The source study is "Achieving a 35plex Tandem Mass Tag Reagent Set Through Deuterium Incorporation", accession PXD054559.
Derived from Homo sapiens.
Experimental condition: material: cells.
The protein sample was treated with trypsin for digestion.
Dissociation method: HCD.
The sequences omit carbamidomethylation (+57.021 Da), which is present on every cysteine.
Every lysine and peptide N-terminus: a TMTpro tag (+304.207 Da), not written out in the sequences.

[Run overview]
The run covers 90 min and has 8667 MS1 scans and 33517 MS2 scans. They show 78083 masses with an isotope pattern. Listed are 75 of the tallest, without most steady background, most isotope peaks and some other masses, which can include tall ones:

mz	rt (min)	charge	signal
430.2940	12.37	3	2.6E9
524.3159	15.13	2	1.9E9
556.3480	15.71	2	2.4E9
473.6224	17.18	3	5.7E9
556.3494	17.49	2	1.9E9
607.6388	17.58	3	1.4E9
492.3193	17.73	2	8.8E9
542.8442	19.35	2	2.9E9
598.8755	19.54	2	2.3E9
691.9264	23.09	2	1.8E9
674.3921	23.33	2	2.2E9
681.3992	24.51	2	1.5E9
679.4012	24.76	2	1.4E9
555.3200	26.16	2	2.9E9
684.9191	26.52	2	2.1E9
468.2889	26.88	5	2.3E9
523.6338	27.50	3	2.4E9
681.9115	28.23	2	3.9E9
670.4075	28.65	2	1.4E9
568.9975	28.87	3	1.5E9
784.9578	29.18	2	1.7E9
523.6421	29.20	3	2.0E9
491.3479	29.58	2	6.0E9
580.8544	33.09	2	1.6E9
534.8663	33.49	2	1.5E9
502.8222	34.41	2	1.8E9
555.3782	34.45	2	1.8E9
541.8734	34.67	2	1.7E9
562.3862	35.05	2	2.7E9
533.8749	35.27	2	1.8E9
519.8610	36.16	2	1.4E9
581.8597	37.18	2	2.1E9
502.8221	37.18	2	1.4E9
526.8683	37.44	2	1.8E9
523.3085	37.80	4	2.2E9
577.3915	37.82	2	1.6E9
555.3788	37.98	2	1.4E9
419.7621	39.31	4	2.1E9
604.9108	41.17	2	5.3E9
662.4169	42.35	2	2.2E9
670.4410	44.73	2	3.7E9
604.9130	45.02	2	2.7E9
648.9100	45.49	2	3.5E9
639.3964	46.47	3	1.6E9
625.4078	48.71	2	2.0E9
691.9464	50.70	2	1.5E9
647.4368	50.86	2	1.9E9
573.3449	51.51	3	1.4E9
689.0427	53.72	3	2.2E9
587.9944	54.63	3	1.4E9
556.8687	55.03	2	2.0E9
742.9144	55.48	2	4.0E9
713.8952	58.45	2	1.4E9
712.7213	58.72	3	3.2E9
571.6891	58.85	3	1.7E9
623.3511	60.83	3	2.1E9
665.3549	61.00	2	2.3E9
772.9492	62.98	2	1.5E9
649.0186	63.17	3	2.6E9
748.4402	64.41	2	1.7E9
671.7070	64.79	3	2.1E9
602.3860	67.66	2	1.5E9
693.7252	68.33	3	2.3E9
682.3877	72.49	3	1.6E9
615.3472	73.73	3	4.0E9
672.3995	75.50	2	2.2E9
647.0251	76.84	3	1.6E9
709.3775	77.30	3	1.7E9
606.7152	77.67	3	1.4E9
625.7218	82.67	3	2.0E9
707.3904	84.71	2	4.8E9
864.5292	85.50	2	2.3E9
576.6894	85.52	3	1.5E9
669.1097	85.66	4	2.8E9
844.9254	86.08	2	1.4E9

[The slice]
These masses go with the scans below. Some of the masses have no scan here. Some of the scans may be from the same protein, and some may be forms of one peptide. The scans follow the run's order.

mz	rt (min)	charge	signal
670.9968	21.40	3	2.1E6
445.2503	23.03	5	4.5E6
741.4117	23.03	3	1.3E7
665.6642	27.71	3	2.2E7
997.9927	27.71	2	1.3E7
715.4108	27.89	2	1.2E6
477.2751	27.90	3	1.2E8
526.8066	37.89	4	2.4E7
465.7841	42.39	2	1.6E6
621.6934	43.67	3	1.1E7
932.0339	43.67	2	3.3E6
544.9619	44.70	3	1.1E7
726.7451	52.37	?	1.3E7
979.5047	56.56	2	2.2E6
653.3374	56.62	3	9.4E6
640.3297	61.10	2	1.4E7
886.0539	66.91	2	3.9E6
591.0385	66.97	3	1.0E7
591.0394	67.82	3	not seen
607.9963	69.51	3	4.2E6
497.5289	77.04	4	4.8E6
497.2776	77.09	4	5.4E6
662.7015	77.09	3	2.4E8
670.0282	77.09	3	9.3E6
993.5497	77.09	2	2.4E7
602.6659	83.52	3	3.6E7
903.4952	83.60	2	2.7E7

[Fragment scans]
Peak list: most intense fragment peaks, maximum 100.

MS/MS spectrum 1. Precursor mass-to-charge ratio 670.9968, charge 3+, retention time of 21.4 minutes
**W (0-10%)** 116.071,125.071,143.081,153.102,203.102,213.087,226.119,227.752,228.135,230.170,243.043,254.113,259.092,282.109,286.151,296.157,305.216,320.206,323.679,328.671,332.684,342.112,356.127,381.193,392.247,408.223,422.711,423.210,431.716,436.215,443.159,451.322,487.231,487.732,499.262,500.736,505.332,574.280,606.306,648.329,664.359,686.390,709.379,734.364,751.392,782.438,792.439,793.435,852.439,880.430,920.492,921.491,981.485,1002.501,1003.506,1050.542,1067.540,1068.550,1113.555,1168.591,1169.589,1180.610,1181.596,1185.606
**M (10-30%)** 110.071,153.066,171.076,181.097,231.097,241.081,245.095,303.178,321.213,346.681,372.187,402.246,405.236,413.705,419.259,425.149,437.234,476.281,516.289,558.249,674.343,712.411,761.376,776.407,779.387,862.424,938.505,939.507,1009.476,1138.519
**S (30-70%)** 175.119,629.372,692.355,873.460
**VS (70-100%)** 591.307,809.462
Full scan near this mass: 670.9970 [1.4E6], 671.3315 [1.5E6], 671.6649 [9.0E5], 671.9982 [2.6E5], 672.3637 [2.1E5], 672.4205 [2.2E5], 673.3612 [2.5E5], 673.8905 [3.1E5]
Possible identities:
1. NGDTSTEEPM[Oxidation]LNVQR | high, 99%
From: Small ribosomal subunit protein mS34 (MRPS34, P82930)
Explained peaks: 175.119 is y1; 203.102 is int TE-CO; 213.087 is int TE-H2O; 228.135 is int LN; 231.097 is int TE; 241.081 is int EE-H2O; 245.095 is int PM[Oxidation]; 259.092 is int EE; 286.151 is y2-NH3; 303.178 is y2; 305.216 is intact tag; 402.246 is y3; 405.236 is y7-CH4SO++; 419.259 is b1; 437.234 is y7++; 476.281 is b2; 499.262 is y4-NH3; 516.289 is y4; 574.280 is b3-NH3; 591.307 is b3; 629.372 is y5; 664.359 is a4; 674.343 is b4-H2O; 692.355 is b4; 712.411 is y6-CH4SO; 751.392 is a5; 761.376 is b5-H2O; 776.407 is y6; 779.387 is b5; 809.462 is y7-CH4SO; 852.439 is a6; 862.424 is b6-H2O; 873.460 is y7; 880.430 is b6; 938.505 is y8-CH4SO; 981.485 is a7; 1002.501 is y8; 1009.476 is b7; 1138.519 is b8; 1168.591 is y10-CH4SO; 1169.589 is y10-CH4SO isotope

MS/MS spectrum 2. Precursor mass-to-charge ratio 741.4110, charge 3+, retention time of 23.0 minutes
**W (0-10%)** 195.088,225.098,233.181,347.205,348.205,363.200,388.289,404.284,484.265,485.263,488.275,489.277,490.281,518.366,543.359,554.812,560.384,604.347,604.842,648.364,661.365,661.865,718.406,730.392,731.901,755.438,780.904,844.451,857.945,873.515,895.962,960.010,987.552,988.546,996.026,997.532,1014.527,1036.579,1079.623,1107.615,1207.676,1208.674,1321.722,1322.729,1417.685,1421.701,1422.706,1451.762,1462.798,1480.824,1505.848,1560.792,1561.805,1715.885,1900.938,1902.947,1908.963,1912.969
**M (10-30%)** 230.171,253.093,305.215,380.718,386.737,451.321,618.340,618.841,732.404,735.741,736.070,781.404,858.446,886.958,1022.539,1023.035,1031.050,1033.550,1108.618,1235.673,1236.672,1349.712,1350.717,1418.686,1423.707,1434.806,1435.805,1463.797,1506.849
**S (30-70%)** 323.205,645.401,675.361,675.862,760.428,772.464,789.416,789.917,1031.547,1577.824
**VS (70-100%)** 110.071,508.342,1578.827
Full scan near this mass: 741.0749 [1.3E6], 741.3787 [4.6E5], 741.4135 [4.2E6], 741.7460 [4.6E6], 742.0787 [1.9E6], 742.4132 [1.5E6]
Possible identities:
1. VRPDYTAQNLDHGK | high, 99%
From: Small ribosomal subunit protein mS34 (MRPS34, P82930)
Explained peaks: 110.071 is imm(H); 195.088 is int HG; 225.098 is int DH-CO; 253.093 is int DH; 305.215 is intact tag; 323.205 is y3++; 380.718 is y4++; 386.737 is b4++; 404.284 is b1; 451.321 is y1; 508.342 is y2; 543.359 is b2-NH3; 560.384 is b2; 618.340 is b8++; 618.841 is b8++ isotope; 645.401 is y3; 675.361 is b9++; 675.862 is b9++ isotope; 731.901 is b10++; 735.741 is prec-NH3+++; 736.070 is prec-NH3+++ isotope; 755.438 is b4-NH3; 760.428 is y4; 772.464 is b4; 780.904 is b11-NH3++; 781.404 is b11-NH3++ isotope; 789.416 is b11++; 857.945 is b12++; 873.515 is y5; 987.552 is y6; 1036.579 is b6; 1079.623 is a7; 1107.615 is b7; 1108.618 is b7 isotope; 1207.676 is a8; 1208.674 is a8 isotope; 1235.673 is b8; 1236.672 is b8 isotope; 1321.722 is a9; 1322.729 is a9 isotope; 1349.712 is b9; 1434.806 is a10; 1462.798 is b10; 1463.797 is b10 isotope; 1560.792 is b11-NH3; 1561.805 is b11-NH3 isotope; 1577.824 is b11

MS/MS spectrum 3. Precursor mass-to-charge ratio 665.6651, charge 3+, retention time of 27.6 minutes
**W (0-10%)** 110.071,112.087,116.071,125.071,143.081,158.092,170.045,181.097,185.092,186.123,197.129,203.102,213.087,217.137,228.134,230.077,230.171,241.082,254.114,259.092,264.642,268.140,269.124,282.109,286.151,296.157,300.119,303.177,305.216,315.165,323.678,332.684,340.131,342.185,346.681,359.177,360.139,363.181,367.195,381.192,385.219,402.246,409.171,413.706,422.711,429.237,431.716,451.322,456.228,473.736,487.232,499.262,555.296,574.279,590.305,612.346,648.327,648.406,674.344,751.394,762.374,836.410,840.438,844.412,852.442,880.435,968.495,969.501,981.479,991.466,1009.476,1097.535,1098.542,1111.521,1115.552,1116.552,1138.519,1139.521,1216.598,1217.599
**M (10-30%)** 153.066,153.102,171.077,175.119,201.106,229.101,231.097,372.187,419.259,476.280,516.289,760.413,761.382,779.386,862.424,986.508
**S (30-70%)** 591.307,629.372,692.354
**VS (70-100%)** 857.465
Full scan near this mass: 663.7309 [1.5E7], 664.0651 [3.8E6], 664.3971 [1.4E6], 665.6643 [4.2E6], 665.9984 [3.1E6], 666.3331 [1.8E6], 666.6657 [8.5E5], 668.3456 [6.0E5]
Against scan 1, this peptide measures about 16.00 Da lighter. Recurring here: scan 1's b6, b7, b8, y1, y2, y3, y4 and y5. Shifted by that mass, divided by the ion's charge: scan 1's y6 to 760.413, y7 to 857.465, y7++ to 429.237, y8 to 986.508.
Possible identities:
1. NGDTSTEEPMLNVQR | high, 99%
From: Small ribosomal subunit protein mS34 (MRPS34, P82930)
Explained peaks: 112.087 is imm(R-NH3); 158.092 is y1-NH3; 175.119 is y1; 201.106 is int PM-CO; 203.102 is int TE-CO; 213.087 is int TE-H2O; 228.134 is int LN; 229.101 is int PM; 231.097 is int TE; 241.082 is int EE-H2O; 259.092 is int EE; 286.151 is y2-NH3; 303.177 is y2; 305.216 is intact tag; 342.185 is int PML; 359.177 is int MLN; 360.139 is int TEE; 385.219 is y3-NH3; 402.246 is y3; 419.259 is b1; 429.237 is y7++; 456.228 is int PMLN; 476.280 is b2; 499.262 is y4-NH3; 516.289 is y4; 555.296 is int PMLNV; 574.279 is b3-NH3; 591.307 is b3; 612.346 is y5-NH3; 629.372 is y5; 674.344 is b4-H2O; 692.354 is b4; 751.394 is a5; 760.413 is y6; 761.382 is b5-H2O; 779.386 is b5; 840.438 is y7-NH3; 852.442 is a6; 857.465 is y7; 862.424 is b6-H2O; 880.435 is b6; 968.495 is y8-H2O; 981.479 is a7; 986.508 is y8; 991.466 is b7-H2O; 1009.476 is b7; 1097.535 is y9-H2O; 1098.542 is y9-H2O isotope; 1115.552 is y9; 1138.519 is b8; 1139.521 is b8 isotope; 1216.598 is y10

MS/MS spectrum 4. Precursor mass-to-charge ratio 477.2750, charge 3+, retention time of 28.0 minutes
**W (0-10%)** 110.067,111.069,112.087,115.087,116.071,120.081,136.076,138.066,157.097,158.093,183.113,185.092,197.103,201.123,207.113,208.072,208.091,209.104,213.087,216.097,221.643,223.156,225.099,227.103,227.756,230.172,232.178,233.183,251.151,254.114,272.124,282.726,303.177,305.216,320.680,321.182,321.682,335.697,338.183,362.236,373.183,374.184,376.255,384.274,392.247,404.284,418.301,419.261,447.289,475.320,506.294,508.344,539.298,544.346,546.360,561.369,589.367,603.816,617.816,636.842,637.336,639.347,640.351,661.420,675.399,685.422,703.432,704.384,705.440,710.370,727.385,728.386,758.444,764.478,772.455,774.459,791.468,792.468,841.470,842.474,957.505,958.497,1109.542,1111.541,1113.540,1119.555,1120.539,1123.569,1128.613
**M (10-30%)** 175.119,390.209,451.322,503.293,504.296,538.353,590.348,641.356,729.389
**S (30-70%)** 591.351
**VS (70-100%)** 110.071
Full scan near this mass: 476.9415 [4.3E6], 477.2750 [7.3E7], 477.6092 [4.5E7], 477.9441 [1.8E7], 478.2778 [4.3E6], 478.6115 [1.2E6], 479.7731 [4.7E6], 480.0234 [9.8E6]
Possible identities:
1. GLDISHISQR | high, 99%
From: Nuclear pore complex protein Nup93 (NUP93, Q8N1F7)
Explained peaks: 110.071 is imm(H); 112.087 is imm(R-NH3); 158.093 is y1-NH3; 175.119 is y1; 303.177 is y2; 305.216 is intact tag; 320.680 is y5++; 338.183 is int ISH; 362.236 is b1; 373.183 is y3-NH3; 390.209 is y3; 475.320 is b2; 503.293 is y4; 590.348 is b3; 640.351 is y5; 685.422 is b4-H2O; 703.432 is b4; 727.385 is y6; 772.455 is b5-H2O

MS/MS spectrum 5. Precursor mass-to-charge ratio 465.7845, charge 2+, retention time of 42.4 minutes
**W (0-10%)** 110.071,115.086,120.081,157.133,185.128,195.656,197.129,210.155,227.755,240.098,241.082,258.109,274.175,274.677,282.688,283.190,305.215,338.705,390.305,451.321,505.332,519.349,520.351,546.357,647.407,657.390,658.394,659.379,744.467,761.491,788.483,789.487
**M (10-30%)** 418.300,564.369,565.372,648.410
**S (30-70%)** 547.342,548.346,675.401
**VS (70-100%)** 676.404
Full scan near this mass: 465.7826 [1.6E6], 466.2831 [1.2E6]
Possible identities: not identified

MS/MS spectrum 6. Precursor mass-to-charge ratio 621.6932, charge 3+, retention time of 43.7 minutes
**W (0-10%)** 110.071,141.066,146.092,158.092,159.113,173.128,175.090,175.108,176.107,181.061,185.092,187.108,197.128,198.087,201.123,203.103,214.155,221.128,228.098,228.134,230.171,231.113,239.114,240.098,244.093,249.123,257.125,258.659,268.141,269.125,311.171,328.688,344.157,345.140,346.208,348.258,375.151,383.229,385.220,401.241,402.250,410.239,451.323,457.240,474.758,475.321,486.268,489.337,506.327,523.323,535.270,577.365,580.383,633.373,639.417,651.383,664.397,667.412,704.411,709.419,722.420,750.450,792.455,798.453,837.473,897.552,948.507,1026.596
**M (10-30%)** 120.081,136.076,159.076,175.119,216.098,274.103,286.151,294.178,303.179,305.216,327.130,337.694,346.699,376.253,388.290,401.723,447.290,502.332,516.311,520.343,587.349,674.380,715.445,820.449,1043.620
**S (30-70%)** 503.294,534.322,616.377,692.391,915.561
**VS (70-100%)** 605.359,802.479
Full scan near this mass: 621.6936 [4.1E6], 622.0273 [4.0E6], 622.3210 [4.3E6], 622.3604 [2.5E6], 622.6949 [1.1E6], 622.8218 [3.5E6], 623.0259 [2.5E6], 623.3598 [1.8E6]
Possible identities:
1. AASASQQLSVITVQR | high, 99%
From: Sodium channel and clathrin linker 1 (SCLT1, Q96NL6)
Explained peaks: 141.066 is int AS-H2O; 158.092 is y1-NH3; 159.076 is int AS; 159.113 is int SV-CO; 173.128 is int LS-CO; 175.119 is y1; 187.108 is int SV; 198.087 is int SQ-H2O; 201.123 is int LS; 216.098 is int SQ; 228.134 is int VQ; 257.125 is int QQ; 286.151 is y2-NH3; 303.179 is y2; 305.216 is intact tag; 344.157 is int SQQ; 348.258 is a1; 376.253 is b1; 385.220 is y3-NH3; 401.241 is int SVIT; 402.250 is y3; 447.290 is b2; 457.240 is int SQQL; 486.268 is y4-NH3; 503.294 is y4; 506.327 is a3; 516.311 is b3-H2O; 534.322 is b3; 577.365 is a4; 587.349 is b4-H2O; 605.359 is b4; 616.377 is y5; 664.397 is a5; 674.380 is b5-H2O; 692.391 is b5; 715.445 is y6; 792.455 is a6; 802.479 is y7; 820.449 is b6; 897.552 is y8-H2O; 915.561 is y8; 948.507 is b7; 1026.596 is y9-NH3; 1043.620 is y9

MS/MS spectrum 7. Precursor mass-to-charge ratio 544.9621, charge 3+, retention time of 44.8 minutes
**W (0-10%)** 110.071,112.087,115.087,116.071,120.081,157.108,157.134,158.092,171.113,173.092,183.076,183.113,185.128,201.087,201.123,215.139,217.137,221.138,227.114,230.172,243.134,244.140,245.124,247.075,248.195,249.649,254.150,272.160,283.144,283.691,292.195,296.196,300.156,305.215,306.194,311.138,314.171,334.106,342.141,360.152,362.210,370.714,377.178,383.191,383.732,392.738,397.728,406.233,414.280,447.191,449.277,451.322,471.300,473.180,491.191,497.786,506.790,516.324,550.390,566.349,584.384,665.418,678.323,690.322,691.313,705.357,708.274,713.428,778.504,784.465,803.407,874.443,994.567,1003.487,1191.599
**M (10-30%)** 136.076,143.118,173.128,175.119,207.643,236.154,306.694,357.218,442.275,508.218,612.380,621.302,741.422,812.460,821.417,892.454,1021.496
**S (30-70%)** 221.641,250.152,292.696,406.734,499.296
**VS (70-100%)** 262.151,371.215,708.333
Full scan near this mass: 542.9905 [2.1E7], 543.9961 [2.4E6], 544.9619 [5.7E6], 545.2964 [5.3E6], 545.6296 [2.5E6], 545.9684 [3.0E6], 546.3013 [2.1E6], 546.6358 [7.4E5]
Possible identities:
1. HGLEAISIMDSR | high, 99%
From: Valine--tRNA ligase (VARS1, P26640)
Explained peaks: 110.071 is imm(H); 112.087 is imm(R-NH3); 143.118 is int GL-CO; 157.108 is y1-H2O; 157.134 is int AI-CO; 158.092 is y1-NH3; 171.113 is int GL; 173.092 is int EA-CO; 173.128 is int IS-CO; 175.119 is y1; 183.076 is int EA-H2O; 183.113 is int IS-H2O; 185.128 is int AI; 201.087 is int EA; 201.123 is int IS; 215.139 is int LE-CO; 221.641 is b1++; 243.134 is int LE; 244.140 is y2-H2O; 245.124 is y2-NH3; 247.075 is int MD; 250.152 is b2++; 254.150 is int AIS-H2O; 262.151 is y2; 272.160 is int AIS; 300.156 is int GLE; 305.215 is intact tag; 306.694 is b3++; 314.171 is int LEA; 334.106 is int MDS; 360.152 is y3-NH3; 362.210 is b4-H2O++; 371.215 is b4++; 377.178 is y3; 397.728 is b5-H2O++; 406.734 is b5++; 414.280 is a1; 442.275 is b1; 447.191 is int SIMD; 471.300 is a2; 491.191 is y4-NH3; 497.786 is b7-H2O++; 499.296 is b2; 506.790 is b7++; 508.218 is y4; 584.384 is a3; 612.380 is b3; 621.302 is y5; 690.322 is y6-H2O; 691.313 is y6-NH3; 708.333 is y6; 713.428 is a4; 741.422 is b4; 784.465 is a5; 803.407 is y7-H2O; 812.460 is b5; 821.417 is y7; 874.443 is y8-H2O; 892.454 is y8; 994.567 is b7-H2O; 1003.487 is y9-H2O; 1021.496 is y9; 1191.599 is y11

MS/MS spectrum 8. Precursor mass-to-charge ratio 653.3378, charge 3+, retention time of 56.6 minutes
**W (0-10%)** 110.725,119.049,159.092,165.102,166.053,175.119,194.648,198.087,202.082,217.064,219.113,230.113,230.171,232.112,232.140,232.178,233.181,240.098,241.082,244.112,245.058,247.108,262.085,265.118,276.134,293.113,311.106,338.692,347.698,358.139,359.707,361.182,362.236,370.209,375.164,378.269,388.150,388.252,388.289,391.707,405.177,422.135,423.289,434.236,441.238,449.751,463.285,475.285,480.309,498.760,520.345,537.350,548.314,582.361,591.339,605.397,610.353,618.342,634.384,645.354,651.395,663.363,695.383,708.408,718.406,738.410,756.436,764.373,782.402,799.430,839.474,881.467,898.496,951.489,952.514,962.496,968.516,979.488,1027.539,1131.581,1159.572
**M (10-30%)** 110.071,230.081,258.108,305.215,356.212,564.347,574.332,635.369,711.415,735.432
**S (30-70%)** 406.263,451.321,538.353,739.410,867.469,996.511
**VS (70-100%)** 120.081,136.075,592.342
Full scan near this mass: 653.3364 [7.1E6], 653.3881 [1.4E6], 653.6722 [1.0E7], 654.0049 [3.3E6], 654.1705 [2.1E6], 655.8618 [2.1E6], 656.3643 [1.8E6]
Possible identities:
1. TWFQEYM[Oxidation]NSK | high, 99%
From: Nuclear pore complex protein Nup93 (NUP93, Q8N1F7)
Explained peaks: 120.081 is imm(F); 136.075 is imm(Y); 159.092 is imm(W); 202.082 is int NS; 230.113 is int QE-CO; 240.098 is int QE-H2O; 258.108 is int QE; 262.085 is int M[Oxidation]N; 265.118 is int EY-CO; 276.134 is int FQ; 293.113 is int EY; 305.215 is intact tag; 311.106 is int YM[Oxidation]; 378.269 is a1; 391.707 is y4-NH3++; 405.177 is int FQE; 406.263 is b1; 451.321 is y1; 520.345 is y2-H2O; 538.353 is y2; 564.347 is a2; 574.332 is b2-H2O; 592.342 is b2; 634.384 is y3-H2O; 635.369 is y3-NH3; 711.415 is a3; 735.432 is y4-CH4SO; 739.410 is b3; 782.402 is y4-NH3; 799.430 is y4; 839.474 is a4; 867.469 is b4; 898.496 is y5-CH4SO; 962.496 is y5; 968.516 is a5; 979.488 is b5-NH3; 996.511 is b5; 1027.539 is y6-CH4SO; 1131.581 is a6; 1159.572 is b6

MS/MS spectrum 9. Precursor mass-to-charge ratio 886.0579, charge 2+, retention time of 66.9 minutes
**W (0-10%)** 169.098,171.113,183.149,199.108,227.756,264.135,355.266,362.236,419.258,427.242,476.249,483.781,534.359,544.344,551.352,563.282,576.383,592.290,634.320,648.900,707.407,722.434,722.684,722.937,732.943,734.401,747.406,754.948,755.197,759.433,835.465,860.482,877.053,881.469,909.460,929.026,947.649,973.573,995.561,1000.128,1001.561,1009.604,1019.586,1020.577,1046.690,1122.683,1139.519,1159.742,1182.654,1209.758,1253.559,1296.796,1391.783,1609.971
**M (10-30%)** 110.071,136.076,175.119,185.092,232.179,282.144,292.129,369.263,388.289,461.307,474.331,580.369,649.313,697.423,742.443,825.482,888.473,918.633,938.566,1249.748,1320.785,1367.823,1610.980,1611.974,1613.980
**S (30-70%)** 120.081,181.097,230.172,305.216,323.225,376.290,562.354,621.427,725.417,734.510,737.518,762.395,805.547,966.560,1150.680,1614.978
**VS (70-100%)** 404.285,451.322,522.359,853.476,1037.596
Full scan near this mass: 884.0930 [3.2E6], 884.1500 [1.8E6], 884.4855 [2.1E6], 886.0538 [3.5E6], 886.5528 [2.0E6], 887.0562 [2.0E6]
Possible identities:
1. VGTYQLAIVAK | high, 99%
From: Methylthioribose-1-phosphate isomerase (MRI1, Q9BV20)
Explained peaks: 136.076 is imm(Y); 171.113 is int VA; 264.135 is int YQ-CO; 292.129 is int YQ; 305.216 is intact tag; 376.290 is a1; 404.285 is b1; 451.322 is y1; 461.307 is b2; 476.249 is int YQLA; 522.359 is y2; 534.359 is a3; 544.344 is b3-H2O; 562.354 is b3; 621.427 is y3; 697.423 is a4; 707.407 is b4-H2O; 725.417 is b4; 734.510 is y4; 805.547 is y5; 825.482 is a5; 835.465 is b5-H2O; 853.476 is b5; 877.053 is prec-H2O++; 918.633 is y6; 938.566 is a6; 966.560 is b6; 1009.604 is a7; 1019.586 is b7-H2O; 1020.577 is b7-NH3; 1037.596 is b7; 1046.690 is y7; 1122.683 is a8; 1150.680 is b8; 1209.758 is y8; 1249.748 is b9; 1320.785 is b10; 1367.823 is y10

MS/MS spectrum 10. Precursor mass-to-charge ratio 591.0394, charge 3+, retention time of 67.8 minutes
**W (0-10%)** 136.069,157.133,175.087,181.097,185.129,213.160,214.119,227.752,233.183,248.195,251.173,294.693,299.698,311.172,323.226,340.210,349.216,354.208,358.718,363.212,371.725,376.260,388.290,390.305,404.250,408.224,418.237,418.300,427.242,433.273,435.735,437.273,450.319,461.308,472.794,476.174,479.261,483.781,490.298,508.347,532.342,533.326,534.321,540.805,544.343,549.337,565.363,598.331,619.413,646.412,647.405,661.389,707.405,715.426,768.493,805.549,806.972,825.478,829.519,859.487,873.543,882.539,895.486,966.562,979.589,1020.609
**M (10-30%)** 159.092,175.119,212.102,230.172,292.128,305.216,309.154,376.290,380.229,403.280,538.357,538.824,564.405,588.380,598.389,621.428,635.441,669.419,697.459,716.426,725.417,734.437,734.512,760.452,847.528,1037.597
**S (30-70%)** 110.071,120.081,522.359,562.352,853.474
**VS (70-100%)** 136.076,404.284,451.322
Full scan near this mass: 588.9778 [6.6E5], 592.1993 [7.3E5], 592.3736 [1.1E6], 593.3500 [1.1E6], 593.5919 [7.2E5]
The same neutral mass as scan 9, at another charge. The peaks in common include that scan's b5, b6, b7, y1, y2, y3, y4 and y5.
Possible identities:
1. VGTYQLAIVAK | high, 99%
From: Methylthioribose-1-phosphate isomerase (MRI1, Q9BV20)
Explained peaks: 136.076 is imm(Y); 157.133 is int LA-CO; 185.129 is int LA; 213.160 is int IV; 292.128 is int YQ; 305.216 is intact tag; 376.290 is a1; 403.280 is y5++; 404.284 is b1; 451.322 is y1; 461.308 is b2; 522.359 is y2; 544.343 is b3-H2O; 562.352 is b3; 621.428 is y3; 707.405 is b4-H2O; 725.417 is b4; 734.512 is y4; 805.549 is y5; 825.478 is a5; 853.474 is b5; 966.562 is b6; 1037.597 is b7

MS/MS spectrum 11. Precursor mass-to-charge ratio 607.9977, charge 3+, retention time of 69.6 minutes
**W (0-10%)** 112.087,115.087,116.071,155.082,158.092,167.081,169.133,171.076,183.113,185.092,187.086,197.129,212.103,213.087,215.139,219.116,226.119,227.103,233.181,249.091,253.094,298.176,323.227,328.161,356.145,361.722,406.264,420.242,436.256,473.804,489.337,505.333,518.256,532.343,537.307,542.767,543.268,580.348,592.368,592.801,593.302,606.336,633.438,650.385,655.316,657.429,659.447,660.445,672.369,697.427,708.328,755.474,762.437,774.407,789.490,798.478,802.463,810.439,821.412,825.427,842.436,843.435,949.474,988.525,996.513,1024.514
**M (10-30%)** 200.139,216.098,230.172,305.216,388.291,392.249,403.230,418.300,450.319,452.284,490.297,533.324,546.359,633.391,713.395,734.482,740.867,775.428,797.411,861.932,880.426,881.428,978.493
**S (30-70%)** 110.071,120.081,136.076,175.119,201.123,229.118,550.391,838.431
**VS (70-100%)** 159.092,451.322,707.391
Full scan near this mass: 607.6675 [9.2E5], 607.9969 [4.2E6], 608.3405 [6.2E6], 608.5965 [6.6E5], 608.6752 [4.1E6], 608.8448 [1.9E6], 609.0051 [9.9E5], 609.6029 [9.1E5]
Possible identities:
1. SISDMWTM[Oxidation]VK | high, 99%
From: Nuclear pore complex protein Nup93 (NUP93, Q8N1F7)
Explained peaks: 159.092 is imm(W); 305.216 is intact tag; 392.249 is b1; 451.322 is y1; 505.333 is b2; 550.391 is y2; 592.368 is b3; 697.427 is y3; 707.391 is b4; 734.482 is y4-CH4SO; 798.478 is y4; 810.439 is a5; 838.431 is b5; 996.513 is a6; 1024.514 is b6

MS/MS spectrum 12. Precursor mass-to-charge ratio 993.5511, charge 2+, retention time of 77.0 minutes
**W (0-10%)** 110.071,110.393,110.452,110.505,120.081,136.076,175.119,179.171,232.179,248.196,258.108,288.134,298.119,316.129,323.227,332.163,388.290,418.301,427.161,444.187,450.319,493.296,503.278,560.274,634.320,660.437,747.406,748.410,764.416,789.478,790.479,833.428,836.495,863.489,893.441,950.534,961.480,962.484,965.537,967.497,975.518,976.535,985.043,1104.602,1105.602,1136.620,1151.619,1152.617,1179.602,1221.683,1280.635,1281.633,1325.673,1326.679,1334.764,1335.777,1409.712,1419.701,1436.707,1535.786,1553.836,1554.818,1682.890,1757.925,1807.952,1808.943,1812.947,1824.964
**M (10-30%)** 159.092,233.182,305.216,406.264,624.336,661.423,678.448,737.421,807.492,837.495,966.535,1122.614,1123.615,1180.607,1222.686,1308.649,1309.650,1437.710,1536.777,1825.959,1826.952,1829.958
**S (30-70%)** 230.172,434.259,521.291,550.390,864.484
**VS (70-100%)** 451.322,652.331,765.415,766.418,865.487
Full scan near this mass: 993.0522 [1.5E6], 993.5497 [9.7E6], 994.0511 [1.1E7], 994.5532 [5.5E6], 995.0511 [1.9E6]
Possible identities:
1. ESMLVEWEQVK | high, 99%
From: Nuclear pore complex protein Nup93 (NUP93, Q8N1F7)
Explained peaks: 159.092 is imm(W); 258.108 is int EQ; 288.134 is int EW-CO; 298.119 is int EW-H2O; 305.216 is intact tag; 316.129 is int EW; 332.163 is int SML; 406.264 is a1; 434.259 is b1; 444.187 is int WEQ; 451.322 is y1; 493.296 is a2; 503.278 is b2-H2O; 521.291 is b2; 550.390 is y2; 624.336 is a3; 634.320 is b3-H2O; 652.331 is b3; 660.437 is y3-H2O; 661.423 is y3-NH3; 678.448 is y3; 737.421 is a4; 747.406 is b4-H2O; 765.415 is b4; 789.478 is y4-H2O; 790.479 is y4-H2O isotope; 807.492 is y4; 836.495 is a5; 864.484 is b5; 975.518 is b6-H2O; 976.535 is y5-NH3; 985.043 is prec-NH3++; 1104.602 is y6-H2O; 1122.614 is y6; 1151.619 is a7; 1179.602 is b7; 1221.683 is y7; 1308.649 is b8; 1334.764 is y8; 1436.707 is b9; 1535.786 is b10

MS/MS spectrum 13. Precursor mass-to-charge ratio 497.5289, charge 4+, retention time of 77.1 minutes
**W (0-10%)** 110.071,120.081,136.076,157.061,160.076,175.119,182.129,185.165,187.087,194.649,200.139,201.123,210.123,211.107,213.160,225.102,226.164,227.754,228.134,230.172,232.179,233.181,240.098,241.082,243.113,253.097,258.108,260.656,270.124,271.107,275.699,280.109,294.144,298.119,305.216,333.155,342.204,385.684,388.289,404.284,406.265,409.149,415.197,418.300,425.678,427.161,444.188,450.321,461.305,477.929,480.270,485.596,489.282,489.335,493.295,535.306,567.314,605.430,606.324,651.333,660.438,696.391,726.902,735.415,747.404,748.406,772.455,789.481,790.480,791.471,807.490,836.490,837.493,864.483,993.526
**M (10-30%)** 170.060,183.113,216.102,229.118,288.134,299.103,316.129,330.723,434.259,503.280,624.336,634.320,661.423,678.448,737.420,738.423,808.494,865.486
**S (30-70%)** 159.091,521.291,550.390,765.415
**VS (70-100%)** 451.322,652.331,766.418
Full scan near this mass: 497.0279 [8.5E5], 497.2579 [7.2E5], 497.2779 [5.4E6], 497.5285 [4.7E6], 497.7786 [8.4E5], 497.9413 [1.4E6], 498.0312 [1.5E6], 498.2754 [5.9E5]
Possible identities:
1. ESMLVEWEQVK selected as M+1 | high, 99%
From: Nuclear pore complex protein Nup93 (NUP93, Q8N1F7)
Explained peaks: 159.091 is imm(W); 185.165 is int LV-CO; 200.139 is int QV-CO; 201.123 is int VE-CO; 211.107 is int VE-H2O; 213.160 is int LV; 226.164 is y1++; 228.134 is int QV; 229.118 is int VE; 240.098 is int EQ-H2O; 258.108 is int EQ; 275.699 is y2++; 288.134 is int EW-CO; 298.119 is int EW-H2O; 305.216 is intact tag; 316.129 is int EW; 342.204 is int LVE; 406.265 is a1; 415.197 is int VEW; 434.259 is b1; 444.188 is int WEQ; 451.322 is y1; 493.295 is a2; 503.280 is b2-H2O; 521.291 is b2; 550.390 is y2; 624.336 is a3; 634.320 is b3-H2O; 652.331 is b3; 660.438 is y3-H2O; 661.423 is y3-NH3; 678.448 is y3; 737.420 is a4; 738.423 is a4 isotope; 747.404 is b4-H2O; 748.406 is b4-H2O isotope; 765.415 is b4; 766.418 is b4 isotope; 789.481 is y4-H2O; 790.480 is y4-H2O isotope; 807.490 is y4; 808.494 is y4 isotope; 836.490 is a5; 837.493 is a5 isotope; 864.483 is b5; 865.486 is b5 isotope; 993.526 is b6

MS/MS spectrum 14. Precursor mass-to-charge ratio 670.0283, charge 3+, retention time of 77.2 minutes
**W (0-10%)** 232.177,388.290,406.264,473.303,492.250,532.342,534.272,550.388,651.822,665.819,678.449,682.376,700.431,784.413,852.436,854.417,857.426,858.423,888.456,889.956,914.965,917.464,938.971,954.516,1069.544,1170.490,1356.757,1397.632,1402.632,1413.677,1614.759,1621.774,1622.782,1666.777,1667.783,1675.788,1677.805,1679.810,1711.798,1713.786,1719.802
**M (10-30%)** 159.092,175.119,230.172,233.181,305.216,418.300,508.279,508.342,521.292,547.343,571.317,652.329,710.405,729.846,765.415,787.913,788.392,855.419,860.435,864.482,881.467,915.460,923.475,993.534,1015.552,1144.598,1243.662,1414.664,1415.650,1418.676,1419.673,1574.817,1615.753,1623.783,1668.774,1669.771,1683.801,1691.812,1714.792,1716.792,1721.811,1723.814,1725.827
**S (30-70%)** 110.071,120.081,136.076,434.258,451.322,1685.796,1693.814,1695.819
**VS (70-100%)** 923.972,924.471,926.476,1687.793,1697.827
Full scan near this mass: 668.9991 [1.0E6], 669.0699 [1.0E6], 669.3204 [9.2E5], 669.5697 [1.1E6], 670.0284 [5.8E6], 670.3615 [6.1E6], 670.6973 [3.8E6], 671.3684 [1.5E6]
Against scan 12, the neutral mass is about 21.98 Da heavier. Shared peaks include scan 12's b1, b2, b3, b4, b5, y1, y2 and y3. Shifted by that mass: scan 12's y6 to 1144.598, y7 to 1243.662, y8 to 1356.757.
Possible identities:
1. ESMLVEWEQVK, carrying a sodium ion in place of a proton (+21.982 Da) at an undetermined site | fairly high, 90%
From: Nuclear pore complex protein Nup93 (NUP93, Q8N1F7)
Explained peaks: 159.092 is imm(W); 305.216 is intact tag; 406.264 is a1; 434.258 is b1; 451.322 is y1; 508.279 is y5++; 521.292 is b2; 550.388 is y2; 652.329 is b3; 678.449 is y3; 765.415 is b4; 787.913 is y10++; 864.482 is b5; 993.534 is b6; 1015.552 is y5; 1144.598 is y6; 1243.662 is y7; 1356.757 is y8; 1574.817 is y10

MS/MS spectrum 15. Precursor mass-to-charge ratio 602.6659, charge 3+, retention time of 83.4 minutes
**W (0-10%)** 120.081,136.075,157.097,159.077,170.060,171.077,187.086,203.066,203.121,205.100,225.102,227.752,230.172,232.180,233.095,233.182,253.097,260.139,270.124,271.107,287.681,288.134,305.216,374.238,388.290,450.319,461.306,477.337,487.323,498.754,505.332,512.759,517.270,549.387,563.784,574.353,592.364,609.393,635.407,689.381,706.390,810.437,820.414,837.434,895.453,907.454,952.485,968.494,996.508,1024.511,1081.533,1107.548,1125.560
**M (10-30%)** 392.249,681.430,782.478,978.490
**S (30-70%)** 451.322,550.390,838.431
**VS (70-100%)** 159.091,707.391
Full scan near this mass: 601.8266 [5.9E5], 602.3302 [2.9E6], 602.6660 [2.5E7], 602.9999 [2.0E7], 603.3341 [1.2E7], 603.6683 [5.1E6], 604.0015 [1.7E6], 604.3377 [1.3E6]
Relative to scan 11, this peptide measures about 16.00 Da lighter. Shared peaks include scan 11's b1, b2, b3, b4, b5, b6, y1 and y2. Shifted by that mass: that scan's y3 to 681.430, y4 to 782.478.
Possible identities:
1. SISDMWTMVK | high, 99%
From: Nuclear pore complex protein Nup93 (NUP93, Q8N1F7)
Explained peaks: 159.091 is imm(W); 203.066 is int SD; 205.100 is int TM-CO; 233.095 is int TM; 260.139 is int WT-CO; 270.124 is int WT-H2O; 288.134 is int WT; 305.216 is intact tag; 392.249 is b1; 451.322 is y1; 477.337 is a2; 487.323 is b2-H2O; 505.332 is b2; 550.390 is y2; 574.353 is b3-H2O; 592.364 is b3; 681.430 is y3; 689.381 is b4-H2O; 707.391 is b4; 782.478 is y4; 810.437 is a5; 820.414 is b5-H2O; 838.431 is b5; 1024.511 is b6; 1107.548 is b7-H2O; 1125.560 is b7

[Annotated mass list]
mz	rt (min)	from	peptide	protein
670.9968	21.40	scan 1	NGDTSTEEPM[Oxidation]LNVQR	MRPS34
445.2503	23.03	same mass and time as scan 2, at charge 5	VRPDYTAQNLDHGK	MRPS34
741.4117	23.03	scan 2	VRPDYTAQNLDHGK	MRPS34
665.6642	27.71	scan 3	NGDTSTEEPMLNVQR	MRPS34
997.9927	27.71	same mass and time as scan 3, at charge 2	NGDTSTEEPMLNVQR	MRPS34
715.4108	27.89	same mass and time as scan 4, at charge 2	GLDISHISQR	NUP93
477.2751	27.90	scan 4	GLDISHISQR	NUP93
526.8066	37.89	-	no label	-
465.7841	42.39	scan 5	no label	-
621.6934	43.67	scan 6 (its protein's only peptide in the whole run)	AASASQQLSVITVQR	SCLT1 (rests on one peptide)
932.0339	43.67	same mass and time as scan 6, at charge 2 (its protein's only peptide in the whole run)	AASASQQLSVITVQR	SCLT1 (rests on one peptide)
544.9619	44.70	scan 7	HGLEAISIMDSR	VARS1
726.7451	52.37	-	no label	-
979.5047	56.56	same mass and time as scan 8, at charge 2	TWFQEYM[Oxidation]NSK	NUP93
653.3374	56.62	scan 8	TWFQEYM[Oxidation]NSK	NUP93
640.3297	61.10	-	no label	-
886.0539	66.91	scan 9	VGTYQLAIVAK	MRI1
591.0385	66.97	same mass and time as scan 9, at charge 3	VGTYQLAIVAK	MRI1
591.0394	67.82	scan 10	VGTYQLAIVAK	MRI1
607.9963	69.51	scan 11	SISDMWTM[Oxidation]VK	NUP93
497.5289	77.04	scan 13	ESMLVEWEQVK selected as M+1	NUP93
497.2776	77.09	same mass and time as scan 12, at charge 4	ESMLVEWEQVK	NUP93
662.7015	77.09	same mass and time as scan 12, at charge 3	ESMLVEWEQVK	NUP93
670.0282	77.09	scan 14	ESMLVEWEQVK and a sodium ion in place of a proton (+21.982 Da), position not fixed by the fragments	NUP93
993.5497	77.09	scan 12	ESMLVEWEQVK	NUP93
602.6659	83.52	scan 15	SISDMWTMVK	NUP93
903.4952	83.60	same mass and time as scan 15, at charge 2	SISDMWTMVK	NUP93

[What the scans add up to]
- Scans 1, 2 and 3: 2 peptides of Small ribosomal subunit protein mS34 (MRPS34, P82930). These scans cover residues 100-113 and 181-195 of its 218 residues.
- Scans 4, 8, 11, 12, 13, 14 and 15: 4 peptides of Nuclear pore complex protein Nup93 (NUP93, Q8N1F7). These scans cover residues 68-77, 131-141, 219-228 and 350-359 of its 819 residues.